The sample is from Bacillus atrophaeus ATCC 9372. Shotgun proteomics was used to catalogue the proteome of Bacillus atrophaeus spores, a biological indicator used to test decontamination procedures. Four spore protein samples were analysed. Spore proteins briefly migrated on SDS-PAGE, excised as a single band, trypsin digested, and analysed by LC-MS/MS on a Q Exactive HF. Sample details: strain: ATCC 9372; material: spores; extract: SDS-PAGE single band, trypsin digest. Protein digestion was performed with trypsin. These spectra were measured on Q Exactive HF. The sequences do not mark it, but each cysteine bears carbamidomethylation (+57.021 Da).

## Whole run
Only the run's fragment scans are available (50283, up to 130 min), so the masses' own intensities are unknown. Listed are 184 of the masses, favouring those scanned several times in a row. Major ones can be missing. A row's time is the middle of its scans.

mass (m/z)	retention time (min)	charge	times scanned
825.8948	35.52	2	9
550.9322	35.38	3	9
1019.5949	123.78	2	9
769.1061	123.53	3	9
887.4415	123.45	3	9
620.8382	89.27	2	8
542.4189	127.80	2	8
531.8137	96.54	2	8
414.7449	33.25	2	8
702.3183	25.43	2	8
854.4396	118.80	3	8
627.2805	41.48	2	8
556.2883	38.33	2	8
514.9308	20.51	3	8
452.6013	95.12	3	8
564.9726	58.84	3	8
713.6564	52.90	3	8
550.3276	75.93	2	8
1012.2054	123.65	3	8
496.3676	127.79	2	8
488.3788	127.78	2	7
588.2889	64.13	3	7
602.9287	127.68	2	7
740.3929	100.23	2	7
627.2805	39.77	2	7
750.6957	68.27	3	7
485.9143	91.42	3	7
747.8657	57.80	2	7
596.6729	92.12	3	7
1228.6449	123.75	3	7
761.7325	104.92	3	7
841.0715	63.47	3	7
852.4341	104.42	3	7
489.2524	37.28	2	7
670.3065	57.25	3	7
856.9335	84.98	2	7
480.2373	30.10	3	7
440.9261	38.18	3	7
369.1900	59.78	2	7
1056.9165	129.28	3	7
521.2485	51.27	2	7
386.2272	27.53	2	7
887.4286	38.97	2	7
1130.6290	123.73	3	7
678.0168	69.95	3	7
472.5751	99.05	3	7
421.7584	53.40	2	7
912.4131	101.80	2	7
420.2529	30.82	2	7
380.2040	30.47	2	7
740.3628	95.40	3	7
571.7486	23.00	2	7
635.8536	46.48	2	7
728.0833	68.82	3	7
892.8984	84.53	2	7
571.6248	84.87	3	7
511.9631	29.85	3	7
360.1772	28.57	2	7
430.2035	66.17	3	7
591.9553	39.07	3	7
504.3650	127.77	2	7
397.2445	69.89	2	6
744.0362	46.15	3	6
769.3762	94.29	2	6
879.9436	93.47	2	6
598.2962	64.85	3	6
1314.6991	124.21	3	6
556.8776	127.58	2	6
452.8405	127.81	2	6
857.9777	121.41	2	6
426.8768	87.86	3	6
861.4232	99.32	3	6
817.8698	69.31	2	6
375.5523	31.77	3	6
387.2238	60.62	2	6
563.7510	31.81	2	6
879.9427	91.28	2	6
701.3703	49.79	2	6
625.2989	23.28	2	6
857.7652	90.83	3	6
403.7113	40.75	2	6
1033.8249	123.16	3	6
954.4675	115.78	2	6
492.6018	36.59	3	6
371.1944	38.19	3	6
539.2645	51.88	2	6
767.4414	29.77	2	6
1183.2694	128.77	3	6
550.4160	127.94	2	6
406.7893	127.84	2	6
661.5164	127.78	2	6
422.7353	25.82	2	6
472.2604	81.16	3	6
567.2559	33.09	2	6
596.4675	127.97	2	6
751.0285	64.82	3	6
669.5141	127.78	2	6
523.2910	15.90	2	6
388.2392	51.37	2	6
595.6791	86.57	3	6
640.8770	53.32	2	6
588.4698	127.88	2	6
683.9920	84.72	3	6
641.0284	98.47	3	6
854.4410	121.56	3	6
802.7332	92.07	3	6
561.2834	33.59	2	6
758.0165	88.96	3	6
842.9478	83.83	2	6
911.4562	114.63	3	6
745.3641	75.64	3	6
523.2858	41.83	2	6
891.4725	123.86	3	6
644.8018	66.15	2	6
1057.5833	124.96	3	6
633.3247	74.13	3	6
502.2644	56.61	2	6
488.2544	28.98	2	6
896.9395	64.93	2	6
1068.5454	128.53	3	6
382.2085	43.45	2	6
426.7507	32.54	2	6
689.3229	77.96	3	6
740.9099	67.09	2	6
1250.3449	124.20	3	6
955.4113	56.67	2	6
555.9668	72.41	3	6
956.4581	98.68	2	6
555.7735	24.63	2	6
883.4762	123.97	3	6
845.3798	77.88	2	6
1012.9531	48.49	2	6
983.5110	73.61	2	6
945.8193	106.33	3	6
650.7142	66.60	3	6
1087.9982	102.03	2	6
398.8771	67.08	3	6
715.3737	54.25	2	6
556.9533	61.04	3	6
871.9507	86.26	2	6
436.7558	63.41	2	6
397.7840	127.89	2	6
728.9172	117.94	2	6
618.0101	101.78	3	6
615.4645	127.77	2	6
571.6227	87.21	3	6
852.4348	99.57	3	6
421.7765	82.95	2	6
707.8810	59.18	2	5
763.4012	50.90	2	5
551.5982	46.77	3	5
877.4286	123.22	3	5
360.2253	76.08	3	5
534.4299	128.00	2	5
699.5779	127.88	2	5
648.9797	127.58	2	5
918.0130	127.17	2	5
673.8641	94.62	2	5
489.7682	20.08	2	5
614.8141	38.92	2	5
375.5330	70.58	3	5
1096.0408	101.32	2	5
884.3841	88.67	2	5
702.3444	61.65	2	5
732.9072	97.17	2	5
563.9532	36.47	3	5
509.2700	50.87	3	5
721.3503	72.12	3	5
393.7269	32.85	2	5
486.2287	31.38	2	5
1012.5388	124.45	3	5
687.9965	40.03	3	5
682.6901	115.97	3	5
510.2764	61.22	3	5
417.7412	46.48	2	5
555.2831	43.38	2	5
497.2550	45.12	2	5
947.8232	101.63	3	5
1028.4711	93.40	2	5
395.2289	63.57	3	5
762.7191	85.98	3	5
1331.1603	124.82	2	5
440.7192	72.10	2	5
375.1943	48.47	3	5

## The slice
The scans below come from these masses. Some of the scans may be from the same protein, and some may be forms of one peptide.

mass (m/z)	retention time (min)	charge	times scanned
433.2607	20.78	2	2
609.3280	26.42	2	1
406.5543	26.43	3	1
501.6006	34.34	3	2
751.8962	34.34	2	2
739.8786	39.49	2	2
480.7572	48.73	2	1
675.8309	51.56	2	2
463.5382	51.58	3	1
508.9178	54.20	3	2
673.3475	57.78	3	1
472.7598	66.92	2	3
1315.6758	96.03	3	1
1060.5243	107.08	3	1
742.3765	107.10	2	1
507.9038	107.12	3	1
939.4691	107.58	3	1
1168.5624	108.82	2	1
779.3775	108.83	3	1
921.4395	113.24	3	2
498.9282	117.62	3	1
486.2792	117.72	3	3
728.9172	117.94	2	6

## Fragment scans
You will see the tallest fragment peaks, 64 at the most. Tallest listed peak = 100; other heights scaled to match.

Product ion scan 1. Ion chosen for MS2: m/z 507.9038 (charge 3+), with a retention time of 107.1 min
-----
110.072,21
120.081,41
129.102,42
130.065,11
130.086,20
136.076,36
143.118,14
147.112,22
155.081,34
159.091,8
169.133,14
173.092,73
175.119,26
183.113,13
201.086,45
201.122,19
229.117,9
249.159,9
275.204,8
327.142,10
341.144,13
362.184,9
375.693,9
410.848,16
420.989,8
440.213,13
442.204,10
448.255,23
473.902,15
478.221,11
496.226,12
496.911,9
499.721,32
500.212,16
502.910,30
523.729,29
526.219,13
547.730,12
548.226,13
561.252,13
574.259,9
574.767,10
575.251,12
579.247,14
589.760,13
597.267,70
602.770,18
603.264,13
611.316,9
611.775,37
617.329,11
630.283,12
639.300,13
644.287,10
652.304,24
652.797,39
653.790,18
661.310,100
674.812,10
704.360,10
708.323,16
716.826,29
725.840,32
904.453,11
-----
What each peak is:
120.081  imm. F
129.102  y1-H2O
130.086  y1-NH3
136.076  imm. Y
147.112  y1
155.081  internal-PG
173.092  a2
183.113  internal-VT-H2O
201.086  b2
201.122  internal-VT
229.117  internal-EV
448.255  y4
561.252  y9++
602.770  y10-H2O++
603.264  y10-NH3++
611.316  y5
611.775  y10++
652.304  y11-H2O++
652.797  y11-NH3++
661.310  y11++
716.826  y12-H2O++
Peptide call: AEVTIEVMYPGFK with a calcium ion in place of two protons (+37.947 Da) (unlocalised)
Match confidence: 90%
Protein: Deacylase (BATR1942_10265, A0ABM5LYL4)

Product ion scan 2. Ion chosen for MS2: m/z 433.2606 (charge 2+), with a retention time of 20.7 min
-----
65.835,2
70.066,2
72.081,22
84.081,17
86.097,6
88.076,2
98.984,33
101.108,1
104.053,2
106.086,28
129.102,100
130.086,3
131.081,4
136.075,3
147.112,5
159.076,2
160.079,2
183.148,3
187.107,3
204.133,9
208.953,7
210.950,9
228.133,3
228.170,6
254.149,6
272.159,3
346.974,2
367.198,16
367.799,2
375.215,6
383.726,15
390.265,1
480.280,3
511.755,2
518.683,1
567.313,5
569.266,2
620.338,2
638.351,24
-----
What each peak is:
72.081  imm. V
84.081  imm. K-NH3
86.097  imm. L/I
101.108  imm. K
129.102  y1-H2O
130.086  y1-NH3
136.075  imm. Y
147.112  y1
187.107  y2-NH3
204.133  y2
228.170  b2
254.149  internal-ASI-H2O
272.159  internal-ASI
367.198  y3
375.215  y7-NH3++
383.726  y7++
480.280  y4
567.313  y5
620.338  y6-H2O
638.351  y6
Peptide call: VKASIYGK
Match confidence: 99%
Protein: Deacylase (BATR1942_10265, A0ABM5LYL4)

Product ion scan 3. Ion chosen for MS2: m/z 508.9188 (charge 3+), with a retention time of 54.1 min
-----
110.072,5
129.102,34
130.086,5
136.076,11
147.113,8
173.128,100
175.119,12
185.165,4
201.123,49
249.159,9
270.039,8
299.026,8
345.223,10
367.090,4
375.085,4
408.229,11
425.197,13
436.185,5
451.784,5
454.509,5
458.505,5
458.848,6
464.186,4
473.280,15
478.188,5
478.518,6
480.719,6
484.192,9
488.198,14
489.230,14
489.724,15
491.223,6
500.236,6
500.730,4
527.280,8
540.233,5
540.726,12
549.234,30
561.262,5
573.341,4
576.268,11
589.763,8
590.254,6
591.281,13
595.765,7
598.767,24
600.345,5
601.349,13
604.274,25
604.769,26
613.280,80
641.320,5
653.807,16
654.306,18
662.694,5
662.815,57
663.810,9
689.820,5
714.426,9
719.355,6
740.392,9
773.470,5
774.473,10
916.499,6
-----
What each peak is:
129.102  y1-H2O
130.086  y1-NH3
147.113  y1
173.128  a2
201.123  b2
367.090  internal-E(+37.95)AQ
436.185  y7++
491.223  y8-H2O++
500.236  y8++
573.341  y5
604.274  y10-H2O++
604.769  y10-NH3++
613.280  y10++
653.807  y11-H2O++
654.306  y11-NH3++
662.815  y11++
689.820  b12++
719.355  y12++
Peptide call: SLVPEKMEAQVQK with a calcium ion in place of two protons (+37.947 Da); the site is not settled
Match confidence: 90%
Protein: Deacylase (BATR1942_10265, A0ABM5LYL4)

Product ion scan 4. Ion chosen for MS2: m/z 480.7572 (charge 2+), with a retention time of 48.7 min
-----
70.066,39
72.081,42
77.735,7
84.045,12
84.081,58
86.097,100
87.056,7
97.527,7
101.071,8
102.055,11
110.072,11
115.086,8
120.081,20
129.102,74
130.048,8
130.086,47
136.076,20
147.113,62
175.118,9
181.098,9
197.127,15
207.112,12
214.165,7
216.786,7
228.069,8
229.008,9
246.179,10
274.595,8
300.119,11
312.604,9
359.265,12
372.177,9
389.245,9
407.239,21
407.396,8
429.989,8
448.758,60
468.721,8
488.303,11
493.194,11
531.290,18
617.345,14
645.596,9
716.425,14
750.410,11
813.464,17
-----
What each peak is:
70.066  imm. P
72.081  imm. V
84.045  imm. E-H2O
84.081  imm. K-NH3
86.097  imm. L/I
102.055  imm. E
129.102  y1-H2O
130.086  y1-NH3
147.113  y1
181.098  b2-CH4SO
197.127  internal-PV
246.179  y2
359.265  y3
372.177  internal-EEL
407.239  y7++
448.758  prec-CH4SO++
488.303  y4
617.345  y5
716.425  y6
813.464  y7
Peptide call: M(+15.99)PVEELVK
Match confidence: 99%
Protein: Deacylase (BATR1942_10265, A0ABM5LYL4)

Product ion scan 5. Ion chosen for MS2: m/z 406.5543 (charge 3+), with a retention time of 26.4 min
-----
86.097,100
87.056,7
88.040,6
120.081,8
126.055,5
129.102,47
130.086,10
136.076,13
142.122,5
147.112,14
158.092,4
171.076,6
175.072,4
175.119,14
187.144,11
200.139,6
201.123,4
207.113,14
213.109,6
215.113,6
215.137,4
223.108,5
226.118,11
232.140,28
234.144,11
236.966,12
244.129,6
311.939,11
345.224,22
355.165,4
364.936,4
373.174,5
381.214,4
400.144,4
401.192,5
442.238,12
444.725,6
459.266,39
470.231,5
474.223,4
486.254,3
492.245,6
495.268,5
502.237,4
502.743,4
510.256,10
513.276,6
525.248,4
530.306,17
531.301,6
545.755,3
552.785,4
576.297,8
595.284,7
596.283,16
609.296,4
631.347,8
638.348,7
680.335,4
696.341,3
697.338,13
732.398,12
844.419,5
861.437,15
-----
What each peak is:
86.097  imm. L/I
87.056  imm. N
88.040  imm. D
158.092  y1-NH3
175.119  y1
201.123  a2
215.113  y2-NH3
232.140  y2
244.129  internal-DK
345.224  y3
442.238  y4-NH3
459.266  y4
486.254  b4
495.268  y9++
513.276  y5-NH3
530.306  y5
552.785  y10++
631.347  y6
732.398  y7
844.419  y8-NH3
861.437  y8
Peptide call: IDKETTANIGR
Match confidence: 99%
Protein: Deacylase (BATR1942_10265, A0ABM5LYL4)

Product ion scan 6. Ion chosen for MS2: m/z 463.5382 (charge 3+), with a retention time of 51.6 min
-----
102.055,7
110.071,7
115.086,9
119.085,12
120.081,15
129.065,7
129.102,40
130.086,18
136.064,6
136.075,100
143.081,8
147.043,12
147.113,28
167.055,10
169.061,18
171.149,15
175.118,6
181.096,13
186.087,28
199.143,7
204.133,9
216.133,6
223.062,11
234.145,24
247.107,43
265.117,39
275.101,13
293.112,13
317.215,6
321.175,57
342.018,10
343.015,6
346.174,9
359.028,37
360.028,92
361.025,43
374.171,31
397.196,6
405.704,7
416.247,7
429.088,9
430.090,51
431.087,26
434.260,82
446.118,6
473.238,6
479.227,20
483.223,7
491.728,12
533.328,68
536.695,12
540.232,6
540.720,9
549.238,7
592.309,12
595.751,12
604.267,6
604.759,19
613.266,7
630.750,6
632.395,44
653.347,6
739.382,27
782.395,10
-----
What each peak is:
129.102  y1-H2O
130.086  y1-NH3
136.075  imm. Y
147.113  y1
275.101  b2-NH3
317.215  y3
397.196  y7-NH3++
405.704  y7++
483.223  y9-NH3++
491.728  y9++
540.232  y10-H2O++
540.720  y10-NH3++
549.238  y10++
604.267  y11-H2O++
604.759  y11-NH3++
613.266  y11++
Peptide call: YQDGDQVVEVAK and a calcium ion in place of two protons (+37.947 Da), position not fixed by the fragments
Match confidence: 70%
Next best: something unlisted (prob. 30%)
Protein: Deacylase (BATR1942_10265, A0ABM5LYL4), if the peptide is right

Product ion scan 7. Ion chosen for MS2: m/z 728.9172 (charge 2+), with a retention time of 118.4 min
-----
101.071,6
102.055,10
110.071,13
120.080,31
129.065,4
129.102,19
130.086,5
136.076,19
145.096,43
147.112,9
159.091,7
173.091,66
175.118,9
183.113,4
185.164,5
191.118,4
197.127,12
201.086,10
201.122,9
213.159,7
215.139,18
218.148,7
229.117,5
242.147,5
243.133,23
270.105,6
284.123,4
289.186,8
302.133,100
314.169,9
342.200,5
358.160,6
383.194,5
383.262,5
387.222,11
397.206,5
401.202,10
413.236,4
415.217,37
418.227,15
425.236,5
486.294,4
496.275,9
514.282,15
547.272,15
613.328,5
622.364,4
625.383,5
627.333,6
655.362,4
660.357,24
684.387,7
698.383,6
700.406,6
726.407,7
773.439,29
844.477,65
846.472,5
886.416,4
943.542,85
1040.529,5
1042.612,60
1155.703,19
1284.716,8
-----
What each peak is:
102.055  imm. E
129.102  y1-H2O
130.086  y1-NH3
145.096  a2
147.112  y1
173.091  b2
185.164  internal-IV-CO
201.086  internal-AE
201.122  y2-NH3
213.159  internal-IV
215.139  internal-EI-CO
218.148  y2
243.133  internal-EI
284.123  b3-H2O
289.186  y3
302.133  b3
314.169  internal-AEI
342.200  internal-EIV
383.262  internal-IVVA
387.222  y7++
397.206  b4-H2O
401.202  y4-NH3
413.236  internal-AEIV
415.217  b4
418.227  y4
496.275  b5-H2O
514.282  b5
547.272  y5
660.357  y6
684.387  b7
773.439  y7
844.477  y8
943.542  y9
1042.612  y10
1155.703  y11
1284.716  y12
Peptide call: TAEIVVAIIEEAAK
Match confidence: 99%
Protein: Deacylase (BATR1942_10265, A0ABM5LYL4)

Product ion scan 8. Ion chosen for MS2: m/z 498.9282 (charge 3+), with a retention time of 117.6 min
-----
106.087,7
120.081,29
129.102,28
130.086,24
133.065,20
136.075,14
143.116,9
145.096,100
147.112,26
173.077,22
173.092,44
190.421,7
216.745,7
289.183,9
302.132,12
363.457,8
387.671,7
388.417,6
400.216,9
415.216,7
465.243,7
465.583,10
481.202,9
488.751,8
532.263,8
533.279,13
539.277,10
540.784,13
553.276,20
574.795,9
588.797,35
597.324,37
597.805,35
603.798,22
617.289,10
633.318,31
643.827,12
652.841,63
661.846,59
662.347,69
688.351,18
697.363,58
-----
What each peak is:
129.102  y1-H2O
130.086  y1-NH3
145.096  y3++
147.112  y1
173.092  b2
289.183  y3
302.132  b3
400.216  y4-H2O
415.216  b4
465.243  y13+++
532.263  y10-NH3++
540.784  y10++
597.324  y11++
652.841  y12-H2O++
661.846  y12++
662.347  y12++ iso1
688.351  y13-H2O++
697.363  y13++
Peptide call: TAEIVVAIIEEAAK, carrying a calcium ion in place of two protons (+37.947 Da) at an undetermined site
Match confidence: 40%
Next best: something unlisted (prob. 60%)
Protein: Deacylase (BATR1942_10265, A0ABM5LYL4), if the peptide is right

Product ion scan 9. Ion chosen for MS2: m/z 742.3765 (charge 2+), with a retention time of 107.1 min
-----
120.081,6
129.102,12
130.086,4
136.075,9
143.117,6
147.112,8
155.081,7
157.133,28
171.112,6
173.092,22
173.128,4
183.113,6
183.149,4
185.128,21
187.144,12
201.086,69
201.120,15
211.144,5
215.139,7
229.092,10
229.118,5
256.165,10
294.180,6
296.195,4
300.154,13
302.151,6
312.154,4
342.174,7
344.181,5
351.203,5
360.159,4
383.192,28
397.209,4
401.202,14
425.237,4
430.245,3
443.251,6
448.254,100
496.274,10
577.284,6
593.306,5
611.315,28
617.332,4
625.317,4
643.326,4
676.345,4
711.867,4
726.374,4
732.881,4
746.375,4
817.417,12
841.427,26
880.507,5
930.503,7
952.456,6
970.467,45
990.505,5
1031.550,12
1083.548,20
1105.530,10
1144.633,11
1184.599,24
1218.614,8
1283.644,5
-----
Relative to scan 1, the neutral mass is about 37.95 Da lighter. Recurring here: scan 1's b2, y1, y4 and y5.
What each peak is:
120.081  imm. F
129.102  y1-H2O
130.086  y1-NH3
136.075  imm. Y
147.112  y1
155.081  internal-PG
173.092  a2
187.144  internal-TI-CO
201.086  b2
215.139  internal-TI
229.118  internal-EV
294.180  y2
300.154  b3
302.151  internal-PGF
344.181  internal-TIE
351.203  y3
360.159  internal-EVM
383.192  b4-H2O
401.202  b4
430.245  y4-H2O
443.251  internal-EVTI
448.254  y4
496.274  b5-H2O
611.315  y5
625.317  b6-H2O
643.326  b6
841.427  y7
952.456  y8-H2O
970.467  y8
1083.548  y9
1184.599  y10
Peptide call: AEVTIEVMYPGFK
Match confidence: 99%
Protein: Deacylase (BATR1942_10265, A0ABM5LYL4)

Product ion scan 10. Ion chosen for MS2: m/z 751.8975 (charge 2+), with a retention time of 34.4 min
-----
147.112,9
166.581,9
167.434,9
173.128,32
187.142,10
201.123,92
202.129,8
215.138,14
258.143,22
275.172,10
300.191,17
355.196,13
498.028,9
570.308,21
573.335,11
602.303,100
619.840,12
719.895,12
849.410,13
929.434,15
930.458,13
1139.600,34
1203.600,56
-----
Compared with scan 3, this peptide measures about 21.95 Da lighter. Recurring here: scan 3's b2, y1 and y5. Shifted by that mass, divided by the ion's charge: scan 3's y10++ to 602.303.
What each peak is:
147.112  y1
173.128  a2
201.123  b2
202.129  b2 iso1
258.143  y2-NH3
275.172  y2
300.191  b3
355.196  internal-PEK
570.308  y10-CH4SO++
573.335  y5
602.303  y10++
719.895  prec-CH4SO++
849.410  y7
930.458  b8
1139.600  y10-CH4SO
1203.600  y10
Peptide call: SLVPEKM(+15.99)EAQVQK
Match confidence: 99%
Protein: Deacylase (BATR1942_10265, A0ABM5LYL4)

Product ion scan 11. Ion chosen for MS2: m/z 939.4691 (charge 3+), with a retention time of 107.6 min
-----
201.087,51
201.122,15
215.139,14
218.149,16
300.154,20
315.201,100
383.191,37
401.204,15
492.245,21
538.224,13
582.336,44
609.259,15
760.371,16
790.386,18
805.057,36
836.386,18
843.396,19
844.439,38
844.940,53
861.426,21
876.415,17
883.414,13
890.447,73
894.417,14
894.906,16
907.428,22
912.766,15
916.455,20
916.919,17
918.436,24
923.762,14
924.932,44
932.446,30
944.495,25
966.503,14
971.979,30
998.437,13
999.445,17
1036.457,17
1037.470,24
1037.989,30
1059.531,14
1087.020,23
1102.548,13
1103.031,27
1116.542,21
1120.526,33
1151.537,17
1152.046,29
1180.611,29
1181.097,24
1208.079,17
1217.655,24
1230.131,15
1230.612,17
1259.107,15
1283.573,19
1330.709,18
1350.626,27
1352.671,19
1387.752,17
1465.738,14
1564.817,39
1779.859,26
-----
What each peak is:
201.087  b2
201.122  y2-NH3
218.149  y2
300.154  b3
383.191  b4-H2O
401.204  b4
890.447  y16++
944.495  y9
971.979  y17++
1059.531  y10
1087.020  y19++
1151.537  y20++
1152.046  y20++ iso1
1208.079  y21++
1465.738  b13
1779.859  y16
Peptide call: AEVTIEVMYPGFKYQDGDQVVEVAK picked at isotope +1
Match confidence: 90%
Protein: Deacylase (BATR1942_10265, A0ABM5LYL4)

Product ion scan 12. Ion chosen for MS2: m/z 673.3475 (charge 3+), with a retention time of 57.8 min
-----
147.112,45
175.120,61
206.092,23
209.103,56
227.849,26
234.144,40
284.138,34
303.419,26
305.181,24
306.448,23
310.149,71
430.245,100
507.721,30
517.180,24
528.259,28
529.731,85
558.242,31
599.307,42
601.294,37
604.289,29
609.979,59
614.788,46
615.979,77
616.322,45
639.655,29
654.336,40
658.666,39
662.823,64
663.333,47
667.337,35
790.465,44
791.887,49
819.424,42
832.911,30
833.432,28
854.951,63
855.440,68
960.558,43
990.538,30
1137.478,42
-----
What each peak is:
147.112  y1
234.144  y2
305.181  y3
310.149  b3
529.731  b10++
558.242  b11++
614.788  b12++
615.979  y18+++
667.337  prec-H2O+++
790.465  y8
791.887  b16-H2O++
819.424  y16++
Peptide call: TAHAGVEPEKGISAITIASK with a calcium ion in place of two protons (+37.947 Da); the site is not settled
Match confidence: 40%
Next best: something unlisted (prob. 60%)
Protein: Deacylase (BATR1942_10265, A0ABM5LYL4), if the peptide is right

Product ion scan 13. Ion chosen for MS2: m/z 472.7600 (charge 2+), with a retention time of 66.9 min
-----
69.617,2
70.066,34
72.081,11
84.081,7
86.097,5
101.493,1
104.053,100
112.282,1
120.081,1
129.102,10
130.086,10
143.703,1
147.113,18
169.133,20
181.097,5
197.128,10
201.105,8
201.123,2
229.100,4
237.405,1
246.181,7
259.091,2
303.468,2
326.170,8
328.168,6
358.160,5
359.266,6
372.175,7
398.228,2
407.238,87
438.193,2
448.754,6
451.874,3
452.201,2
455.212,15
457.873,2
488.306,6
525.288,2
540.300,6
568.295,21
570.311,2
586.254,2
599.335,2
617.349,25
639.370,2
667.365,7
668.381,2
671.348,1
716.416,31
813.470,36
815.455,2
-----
Relative to scan 4, the neutral mass is about 15.99 Da lighter. Recurring here: that scan's y1, y2, y3, y4, y5, y6, y7 and y7++.
What each peak is:
70.066  imm. P
72.081  imm. V
84.081  imm. K-NH3
86.097  imm. L/I
104.053  imm. M
129.102  y1-H2O
130.086  y1-NH3
147.113  y1
169.133  internal-PV-CO
197.128  internal-PV
201.105  a2
229.100  b2
246.181  y2
259.091  internal-EE
326.170  internal-PVE
328.168  b3
358.160  internal-VEE
359.266  y3
372.175  internal-EEL
407.238  y7++
455.212  internal-PVEE
488.306  y4
568.295  internal-PVEEL
586.254  b5
599.335  y5-H2O
617.349  y5
667.365  internal-PVEELV
716.416  y6
813.470  y7
Peptide call: MPVEELVK
Match confidence: 99%
Protein: Deacylase (BATR1942_10265, A0ABM5LYL4)

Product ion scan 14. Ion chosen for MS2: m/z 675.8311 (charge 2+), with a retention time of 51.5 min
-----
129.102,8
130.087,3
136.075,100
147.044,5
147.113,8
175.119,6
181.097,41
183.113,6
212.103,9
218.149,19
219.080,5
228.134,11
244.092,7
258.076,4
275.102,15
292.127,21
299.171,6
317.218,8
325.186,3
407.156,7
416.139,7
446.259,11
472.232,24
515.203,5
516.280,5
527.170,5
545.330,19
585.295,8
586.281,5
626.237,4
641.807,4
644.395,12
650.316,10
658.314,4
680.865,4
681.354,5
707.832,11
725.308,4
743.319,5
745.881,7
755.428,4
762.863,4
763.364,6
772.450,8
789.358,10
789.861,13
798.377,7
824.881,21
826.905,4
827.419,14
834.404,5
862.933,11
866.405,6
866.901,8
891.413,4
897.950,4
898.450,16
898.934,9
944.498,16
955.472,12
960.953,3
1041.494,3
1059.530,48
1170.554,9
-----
What each peak is:
129.102  y1-H2O
130.087  y1-NH3
136.075  imm. Y
147.113  y1
218.149  y2
228.134  internal-QV
244.092  internal-QD
275.102  b2-NH3
292.127  b2
317.218  y3
407.156  b3
416.139  internal-QDGD
446.259  y4
545.330  y5
585.295  y11-H2O++
644.395  y6
755.428  y7-NH3
772.450  y7
944.498  y9
1059.530  y10
1170.554  y11-NH3
Peptide call: YQDGDQVVEVAK
Match confidence: 99%
Protein: Deacylase (BATR1942_10265, A0ABM5LYL4)

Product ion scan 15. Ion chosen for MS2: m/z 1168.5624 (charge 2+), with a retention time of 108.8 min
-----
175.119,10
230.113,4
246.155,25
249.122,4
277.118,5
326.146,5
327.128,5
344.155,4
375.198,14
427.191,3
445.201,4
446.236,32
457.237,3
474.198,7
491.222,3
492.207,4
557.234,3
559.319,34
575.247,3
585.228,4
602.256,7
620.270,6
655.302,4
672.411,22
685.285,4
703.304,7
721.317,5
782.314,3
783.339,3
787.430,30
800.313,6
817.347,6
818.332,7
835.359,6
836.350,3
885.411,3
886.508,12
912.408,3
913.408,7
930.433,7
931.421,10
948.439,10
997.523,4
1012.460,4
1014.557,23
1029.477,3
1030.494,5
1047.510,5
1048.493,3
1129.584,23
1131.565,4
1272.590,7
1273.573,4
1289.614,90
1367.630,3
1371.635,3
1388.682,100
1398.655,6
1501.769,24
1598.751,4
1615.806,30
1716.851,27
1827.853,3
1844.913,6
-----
What each peak is:
175.119  y1
230.113  internal-TQ
246.155  y2
249.122  a2
277.118  b2
326.146  internal-QTN-H2O
344.155  internal-QTN
375.198  y3
445.201  internal-TQTN
446.236  y4
457.237  internal-QTNI
474.198  b5-H2O
492.207  b5
559.319  y5
602.256  b6-H2O
620.270  b6
672.411  y6
703.304  b7-H2O
721.317  b7
787.430  y7
817.347  b8-H2O
818.332  b8-NH3
835.359  b8
886.508  y8
930.433  b9-H2O
931.421  b9-NH3
948.439  b9
997.523  y9-NH3
1014.557  y9
1030.494  y19++
1047.510  b10
1129.584  y10
1272.590  y11-NH3
1289.614  y11
1388.682  y12
1501.769  y13
1615.806  y14
1716.851  y15
1844.913  y16
Peptide call: FEGGTQTNIVCDQVDILAEAR
Match confidence: 99%
Protein: Deacylase (BATR1942_10265, A0ABM5LYL4)

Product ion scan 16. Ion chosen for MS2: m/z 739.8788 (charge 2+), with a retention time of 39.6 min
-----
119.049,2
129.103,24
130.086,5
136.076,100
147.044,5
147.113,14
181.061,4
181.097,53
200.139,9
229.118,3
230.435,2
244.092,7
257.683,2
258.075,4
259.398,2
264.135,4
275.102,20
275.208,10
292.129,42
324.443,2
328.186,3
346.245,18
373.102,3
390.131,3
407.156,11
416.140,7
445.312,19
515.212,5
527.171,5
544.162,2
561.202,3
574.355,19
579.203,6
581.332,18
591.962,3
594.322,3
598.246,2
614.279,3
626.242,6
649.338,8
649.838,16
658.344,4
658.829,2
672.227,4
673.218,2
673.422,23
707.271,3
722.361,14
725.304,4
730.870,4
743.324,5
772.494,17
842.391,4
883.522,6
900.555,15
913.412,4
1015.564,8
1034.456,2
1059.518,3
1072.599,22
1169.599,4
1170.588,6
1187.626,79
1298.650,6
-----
Compared with scan 14, this peptide measures about 128.10 Da heavier. The peaks in common include that scan's b2, b3 and y1. Shifted by that mass: that scan's y2 to 346.245 (y3 here), y3 to 445.312 (y4 here), y4 to 574.355 (y5 here), y5 to 673.422 (y6 here), y6 to 772.494 (y7 here).
What each peak is:
129.103  y1-H2O
130.086  y1-NH3
136.076  imm. Y
147.113  y1
200.139  internal-AK
229.118  internal-VE
244.092  internal-QD
264.135  a2
275.102  b2-NH3
275.208  y2
292.129  b2
328.186  internal-VVE
346.245  y3
390.131  b3-NH3
407.156  b3
416.140  internal-QDGD
445.312  y4
561.202  b5-H2O
574.355  y5
579.203  b5
594.322  y11++
649.338  y12-H2O++
649.838  y12-NH3++
658.344  y12++
673.422  y6
707.271  b6
730.870  prec-H2O++
772.494  y7
883.522  y8-NH3
900.555  y8
1015.564  y9
1034.456  b9
1072.599  y10
1170.588  y11-NH3
1187.626  y11
1298.650  y12-NH3
Peptide call: YQDGDQVVEVAKK
Match confidence: 99%
Protein: Deacylase (BATR1942_10265, A0ABM5LYL4)

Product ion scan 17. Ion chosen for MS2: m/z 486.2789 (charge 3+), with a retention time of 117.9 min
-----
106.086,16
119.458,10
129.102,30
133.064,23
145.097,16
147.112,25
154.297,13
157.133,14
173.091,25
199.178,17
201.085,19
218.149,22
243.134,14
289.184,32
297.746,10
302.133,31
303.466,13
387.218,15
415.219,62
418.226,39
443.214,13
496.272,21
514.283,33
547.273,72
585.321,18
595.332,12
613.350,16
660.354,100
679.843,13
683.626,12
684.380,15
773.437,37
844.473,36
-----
The same neutral mass as scan 7, at another charge and at about the same time. The peaks in common include that scan's y2, y3, y4, y5, y6, y7, y7++ and y8.
What each peak is:
129.102  y1-H2O
145.097  y3++
147.112  y1
173.091  b2
201.085  internal-AE
218.149  y2
243.134  internal-EI
289.184  y3
302.133  b3
387.218  y7++
415.219  b4
418.226  y4
443.214  internal-IEEA
496.272  b5-H2O
514.283  b5
547.273  y5
595.332  b6-H2O
613.350  b6
660.354  y6
684.380  b7
773.437  y7
844.473  y8
Peptide call: TAEIVVAIIEEAAK
Match confidence: 99%
Protein: Deacylase (BATR1942_10265, A0ABM5LYL4)

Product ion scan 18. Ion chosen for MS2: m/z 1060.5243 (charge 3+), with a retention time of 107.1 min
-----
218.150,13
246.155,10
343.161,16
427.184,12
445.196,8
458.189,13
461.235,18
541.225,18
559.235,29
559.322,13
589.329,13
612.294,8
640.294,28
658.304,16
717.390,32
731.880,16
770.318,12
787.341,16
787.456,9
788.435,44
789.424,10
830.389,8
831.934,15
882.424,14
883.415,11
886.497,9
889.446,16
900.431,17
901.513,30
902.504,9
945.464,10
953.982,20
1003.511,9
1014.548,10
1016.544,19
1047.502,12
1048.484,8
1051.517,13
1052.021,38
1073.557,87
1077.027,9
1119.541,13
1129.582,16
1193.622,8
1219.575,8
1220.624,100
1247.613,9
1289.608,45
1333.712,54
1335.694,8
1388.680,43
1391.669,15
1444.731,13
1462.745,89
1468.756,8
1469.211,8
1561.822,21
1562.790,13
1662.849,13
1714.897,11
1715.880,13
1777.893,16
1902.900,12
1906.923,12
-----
What each peak is:
246.155  y2
559.322  y5
612.294  b6-H2O
830.389  b16-H2O++
886.497  y8
945.464  b18++
1014.548  y9
1119.541  b10
1129.582  y10
1289.608  y11
1388.680  y12
Peptide call: ETTANIGRFEGGTQTNIVCDQVDILAEAR picked at isotope +1
Match confidence: 90%
Protein: Deacylase (BATR1942_10265, A0ABM5LYL4)

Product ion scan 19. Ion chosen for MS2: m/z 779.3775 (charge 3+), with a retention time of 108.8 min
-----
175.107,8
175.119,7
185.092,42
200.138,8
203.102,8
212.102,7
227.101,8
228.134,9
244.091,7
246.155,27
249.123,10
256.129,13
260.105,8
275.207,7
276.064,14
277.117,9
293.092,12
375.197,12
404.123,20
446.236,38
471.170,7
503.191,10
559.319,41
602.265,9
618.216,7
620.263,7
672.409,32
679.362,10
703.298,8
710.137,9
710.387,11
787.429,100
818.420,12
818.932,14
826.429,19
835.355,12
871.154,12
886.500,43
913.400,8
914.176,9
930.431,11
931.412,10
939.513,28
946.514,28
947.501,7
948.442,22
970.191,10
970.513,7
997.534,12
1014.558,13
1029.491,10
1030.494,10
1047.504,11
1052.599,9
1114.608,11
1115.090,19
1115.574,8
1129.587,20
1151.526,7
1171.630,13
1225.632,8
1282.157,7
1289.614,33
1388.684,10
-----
The same neutral mass as scan 15, in a different charge state and at about the same time. Recurring here: scan 15's y6, y7, y8, y9, y10, y11, y12 and y19++.
What each peak is:
175.119  y1
200.138  internal-NI-CO
228.134  internal-NI
244.091  internal-DQ
246.155  y2
249.123  a2
260.105  internal-VC
276.064  internal-CD
277.117  b2
375.197  y3
404.123  internal-CDQ
446.236  y4
503.191  internal-VCDQ
559.319  y5
602.265  b6-H2O
620.263  b6
672.409  y6
703.298  b7-H2O
787.429  y7
835.355  b8
886.500  y8
930.431  b9-H2O
931.412  b9-NH3
948.442  b9
997.534  y9-NH3
1014.558  y9
1029.491  b10-H2O
1030.494  y19++
1047.504  b10
1129.587  y10
1289.614  y11
1388.684  y12
Peptide call: FEGGTQTNIVCDQVDILAEAR
Match confidence: 99%
Protein: Deacylase (BATR1942_10265, A0ABM5LYL4)
Apparently also in the isolation window: QTLNIEPEDELILFSSETKK/3 at m/z 778.74, with y2 275.207, y6 679.362, y7 826.429, y8 939.513, y9 1052.599

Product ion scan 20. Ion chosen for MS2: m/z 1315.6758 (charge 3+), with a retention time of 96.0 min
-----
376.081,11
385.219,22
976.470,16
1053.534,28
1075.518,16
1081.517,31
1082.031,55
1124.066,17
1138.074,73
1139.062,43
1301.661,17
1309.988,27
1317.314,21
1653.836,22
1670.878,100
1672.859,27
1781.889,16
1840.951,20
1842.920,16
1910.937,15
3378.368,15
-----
What each peak is:
385.219  y3
976.470  y8
1053.534  y20++
1075.518  y9
1081.517  b23++
1138.074  b24++
1309.988  prec-NH3+++
1653.836  y15-NH3
1670.878  y15
1840.951  y17
1910.937  b20
Peptide call: IGRPSELQTSGGGSDANVIAGHGIPTVNLAVGYEEIHTK
Match confidence: 60%
Next best: something unlisted (prob. 40%)
Protein: Deacylase (BATR1942_10265, A0ABM5LYL4), if the peptide is right

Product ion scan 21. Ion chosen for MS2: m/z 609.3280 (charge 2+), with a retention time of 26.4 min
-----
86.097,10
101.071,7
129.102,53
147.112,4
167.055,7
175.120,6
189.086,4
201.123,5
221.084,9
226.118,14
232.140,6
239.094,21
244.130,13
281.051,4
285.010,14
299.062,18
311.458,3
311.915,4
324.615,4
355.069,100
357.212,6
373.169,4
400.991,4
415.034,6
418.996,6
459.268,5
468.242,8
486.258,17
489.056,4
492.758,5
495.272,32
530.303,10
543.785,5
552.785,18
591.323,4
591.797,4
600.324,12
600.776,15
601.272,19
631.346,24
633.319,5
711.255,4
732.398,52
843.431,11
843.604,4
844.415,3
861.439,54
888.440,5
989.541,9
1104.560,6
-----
The same neutral mass as scan 5, at another charge and at about the same time. The peaks in common include that scan's y2, y4, y5, y6, y7, y8, y9++ and y10++.
What each peak is:
86.097  imm. L/I
175.120  y1
201.123  a2
232.140  y2
244.130  internal-DK
357.212  b3
373.169  internal-DKE
459.268  y4
468.242  b4-H2O
486.258  b4
495.272  y9++
530.303  y5
543.785  y10-H2O++
552.785  y10++
600.324  prec-H2O++
631.346  y6
732.398  y7
843.431  y8-H2O
844.415  y8-NH3
861.439  y8
989.541  y9
1104.560  y10
Peptide call: IDKETTANIGR
Match confidence: 99%
Protein: Deacylase (BATR1942_10265, A0ABM5LYL4)

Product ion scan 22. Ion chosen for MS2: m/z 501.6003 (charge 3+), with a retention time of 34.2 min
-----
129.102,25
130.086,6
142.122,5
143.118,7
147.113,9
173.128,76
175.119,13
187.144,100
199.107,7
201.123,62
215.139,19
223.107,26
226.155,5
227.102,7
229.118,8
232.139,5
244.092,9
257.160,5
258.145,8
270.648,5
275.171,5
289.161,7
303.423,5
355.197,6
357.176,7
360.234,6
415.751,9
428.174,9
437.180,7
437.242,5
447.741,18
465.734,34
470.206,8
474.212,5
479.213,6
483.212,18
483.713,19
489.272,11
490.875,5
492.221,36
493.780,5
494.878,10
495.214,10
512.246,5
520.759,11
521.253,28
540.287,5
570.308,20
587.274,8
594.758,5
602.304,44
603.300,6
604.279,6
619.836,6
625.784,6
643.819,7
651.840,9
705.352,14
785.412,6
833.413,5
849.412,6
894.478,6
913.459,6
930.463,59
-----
Same neutral mass as scan 10, in a different charge state and at about the same time. The peaks in common include that scan's b2, b8, y1, y2, y7 and y10++.
What each peak is:
129.102  y1-H2O
130.086  y1-NH3
147.113  y1
173.128  a2
201.123  b2
257.160  y2-H2O
258.145  y2-NH3
275.171  y2
355.197  internal-PEK
465.734  b8++
570.308  y10-CH4SO++
602.304  y10++
619.836  y11-CH4SO++
651.840  y11++
785.412  y7-CH4SO
849.412  y7
930.463  b8
Peptide call: SLVPEKM(+15.99)EAQVQK
Match confidence: 99%
Protein: Deacylase (BATR1942_10265, A0ABM5LYL4)

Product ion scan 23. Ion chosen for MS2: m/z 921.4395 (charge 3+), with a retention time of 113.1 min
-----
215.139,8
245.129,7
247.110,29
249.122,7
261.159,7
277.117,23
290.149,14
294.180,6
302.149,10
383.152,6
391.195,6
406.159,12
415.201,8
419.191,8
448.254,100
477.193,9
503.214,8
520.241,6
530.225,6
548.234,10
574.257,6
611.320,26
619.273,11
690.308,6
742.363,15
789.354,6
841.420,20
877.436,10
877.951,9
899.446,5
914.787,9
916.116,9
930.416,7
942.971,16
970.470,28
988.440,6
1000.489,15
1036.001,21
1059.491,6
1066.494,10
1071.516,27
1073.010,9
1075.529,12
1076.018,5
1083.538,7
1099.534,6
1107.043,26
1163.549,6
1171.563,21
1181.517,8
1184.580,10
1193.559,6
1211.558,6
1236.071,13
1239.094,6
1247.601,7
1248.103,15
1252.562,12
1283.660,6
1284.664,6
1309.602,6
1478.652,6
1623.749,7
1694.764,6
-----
What each peak is:
215.139  internal-TI
249.122  internal-FE-CO
277.117  internal-FE
290.149  b3
294.180  y2
302.149  internal-PGF
391.195  a4
406.159  internal-FEE
419.191  b4
448.254  y4
477.193  internal-AFEE
520.241  a5
530.225  b5-H2O
548.234  b5
611.320  y5
619.273  b6
690.308  b7
742.363  y6
841.420  y7
877.436  y16++
942.971  y17++
970.470  y8
1000.489  y18++
1036.001  y19++
1066.494  b21-H2O++
1071.516  y20++
1083.538  y9
1107.043  y21++
1171.563  y22++
1184.580  y10
1236.071  y23++
1283.660  y11
1284.664  y11 iso1
1309.602  y24++
Peptide call: AAFEEAAADMGGRAEVTIEVMYPGFK picked at isotope +2
Match confidence: 99%
Protein: Deacylase (BATR1942_10265, A0ABM5LYL4)

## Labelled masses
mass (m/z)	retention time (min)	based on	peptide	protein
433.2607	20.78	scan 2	VKASIYGK	Deacylase (A0ABM5LYL4)
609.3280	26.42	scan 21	IDKETTANIGR	Deacylase (A0ABM5LYL4)
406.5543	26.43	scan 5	IDKETTANIGR	Deacylase (A0ABM5LYL4)
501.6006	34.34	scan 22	SLVPEKM(+15.99)EAQVQK	Deacylase (A0ABM5LYL4)
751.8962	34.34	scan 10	SLVPEKM(+15.99)EAQVQK	Deacylase (A0ABM5LYL4)
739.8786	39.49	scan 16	YQDGDQVVEVAKK	Deacylase (A0ABM5LYL4)
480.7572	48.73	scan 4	M(+15.99)PVEELVK	Deacylase (A0ABM5LYL4)
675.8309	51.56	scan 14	YQDGDQVVEVAK	Deacylase (A0ABM5LYL4)
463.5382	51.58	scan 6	YQDGDQVVEVAK plus a calcium ion in place of two protons (+37.947 Da), site not determined (uncertain)	Deacylase (A0ABM5LYL4), if the peptide is right
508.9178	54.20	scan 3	SLVPEKMEAQVQK, carrying a calcium ion in place of two protons (+37.947 Da) at an undetermined site	Deacylase (A0ABM5LYL4)
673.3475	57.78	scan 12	TAHAGVEPEKGISAITIASK + a calcium ion in place of two protons (+37.947 Da) (site open) (only a guess)	Deacylase (A0ABM5LYL4), if the peptide is right
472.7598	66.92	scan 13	MPVEELVK	Deacylase (A0ABM5LYL4)
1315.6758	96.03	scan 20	IGRPSELQTSGGGSDANVIAGHGIPTVNLAVGYEEIHTK (uncertain)	Deacylase (A0ABM5LYL4), if the peptide is right
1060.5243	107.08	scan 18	ETTANIGRFEGGTQTNIVCDQVDILAEAR picked at isotope +1	Deacylase (A0ABM5LYL4)
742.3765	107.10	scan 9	AEVTIEVMYPGFK	Deacylase (A0ABM5LYL4)
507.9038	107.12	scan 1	AEVTIEVMYPGFK, carrying a calcium ion in place of two protons (+37.947 Da) at an undetermined site	Deacylase (A0ABM5LYL4)
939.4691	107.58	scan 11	AEVTIEVMYPGFKYQDGDQVVEVAK picked at isotope +1	Deacylase (A0ABM5LYL4)
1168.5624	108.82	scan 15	FEGGTQTNIVCDQVDILAEAR	Deacylase (A0ABM5LYL4)
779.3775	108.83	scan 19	FEGGTQTNIVCDQVDILAEAR	Deacylase (A0ABM5LYL4)
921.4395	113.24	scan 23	AAFEEAAADMGGRAEVTIEVMYPGFK picked at isotope +2	Deacylase (A0ABM5LYL4)
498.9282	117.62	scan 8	TAEIVVAIIEEAAK with a calcium ion in place of two protons (+37.947 Da) (unlocalised) (only a guess)	Deacylase (A0ABM5LYL4), if the peptide is right
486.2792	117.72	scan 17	TAEIVVAIIEEAAK	Deacylase (A0ABM5LYL4)
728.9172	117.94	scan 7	TAEIVVAIIEEAAK	Deacylase (A0ABM5LYL4)

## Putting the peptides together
- Scans 1, 2, 3, 4, 5, 7, 9, 10, 11, 13, 14, 15, 16, 17, 18, 19, 21, 22 and 23: 12 peptides of Deacylase (BATR1942_10265, A0ABM5LYL4). These scans cover residues 181-188, 218-262, 265-303 and 350-371 of its 371 residues. Scans 6, 8, 12 and 20 may belong here too.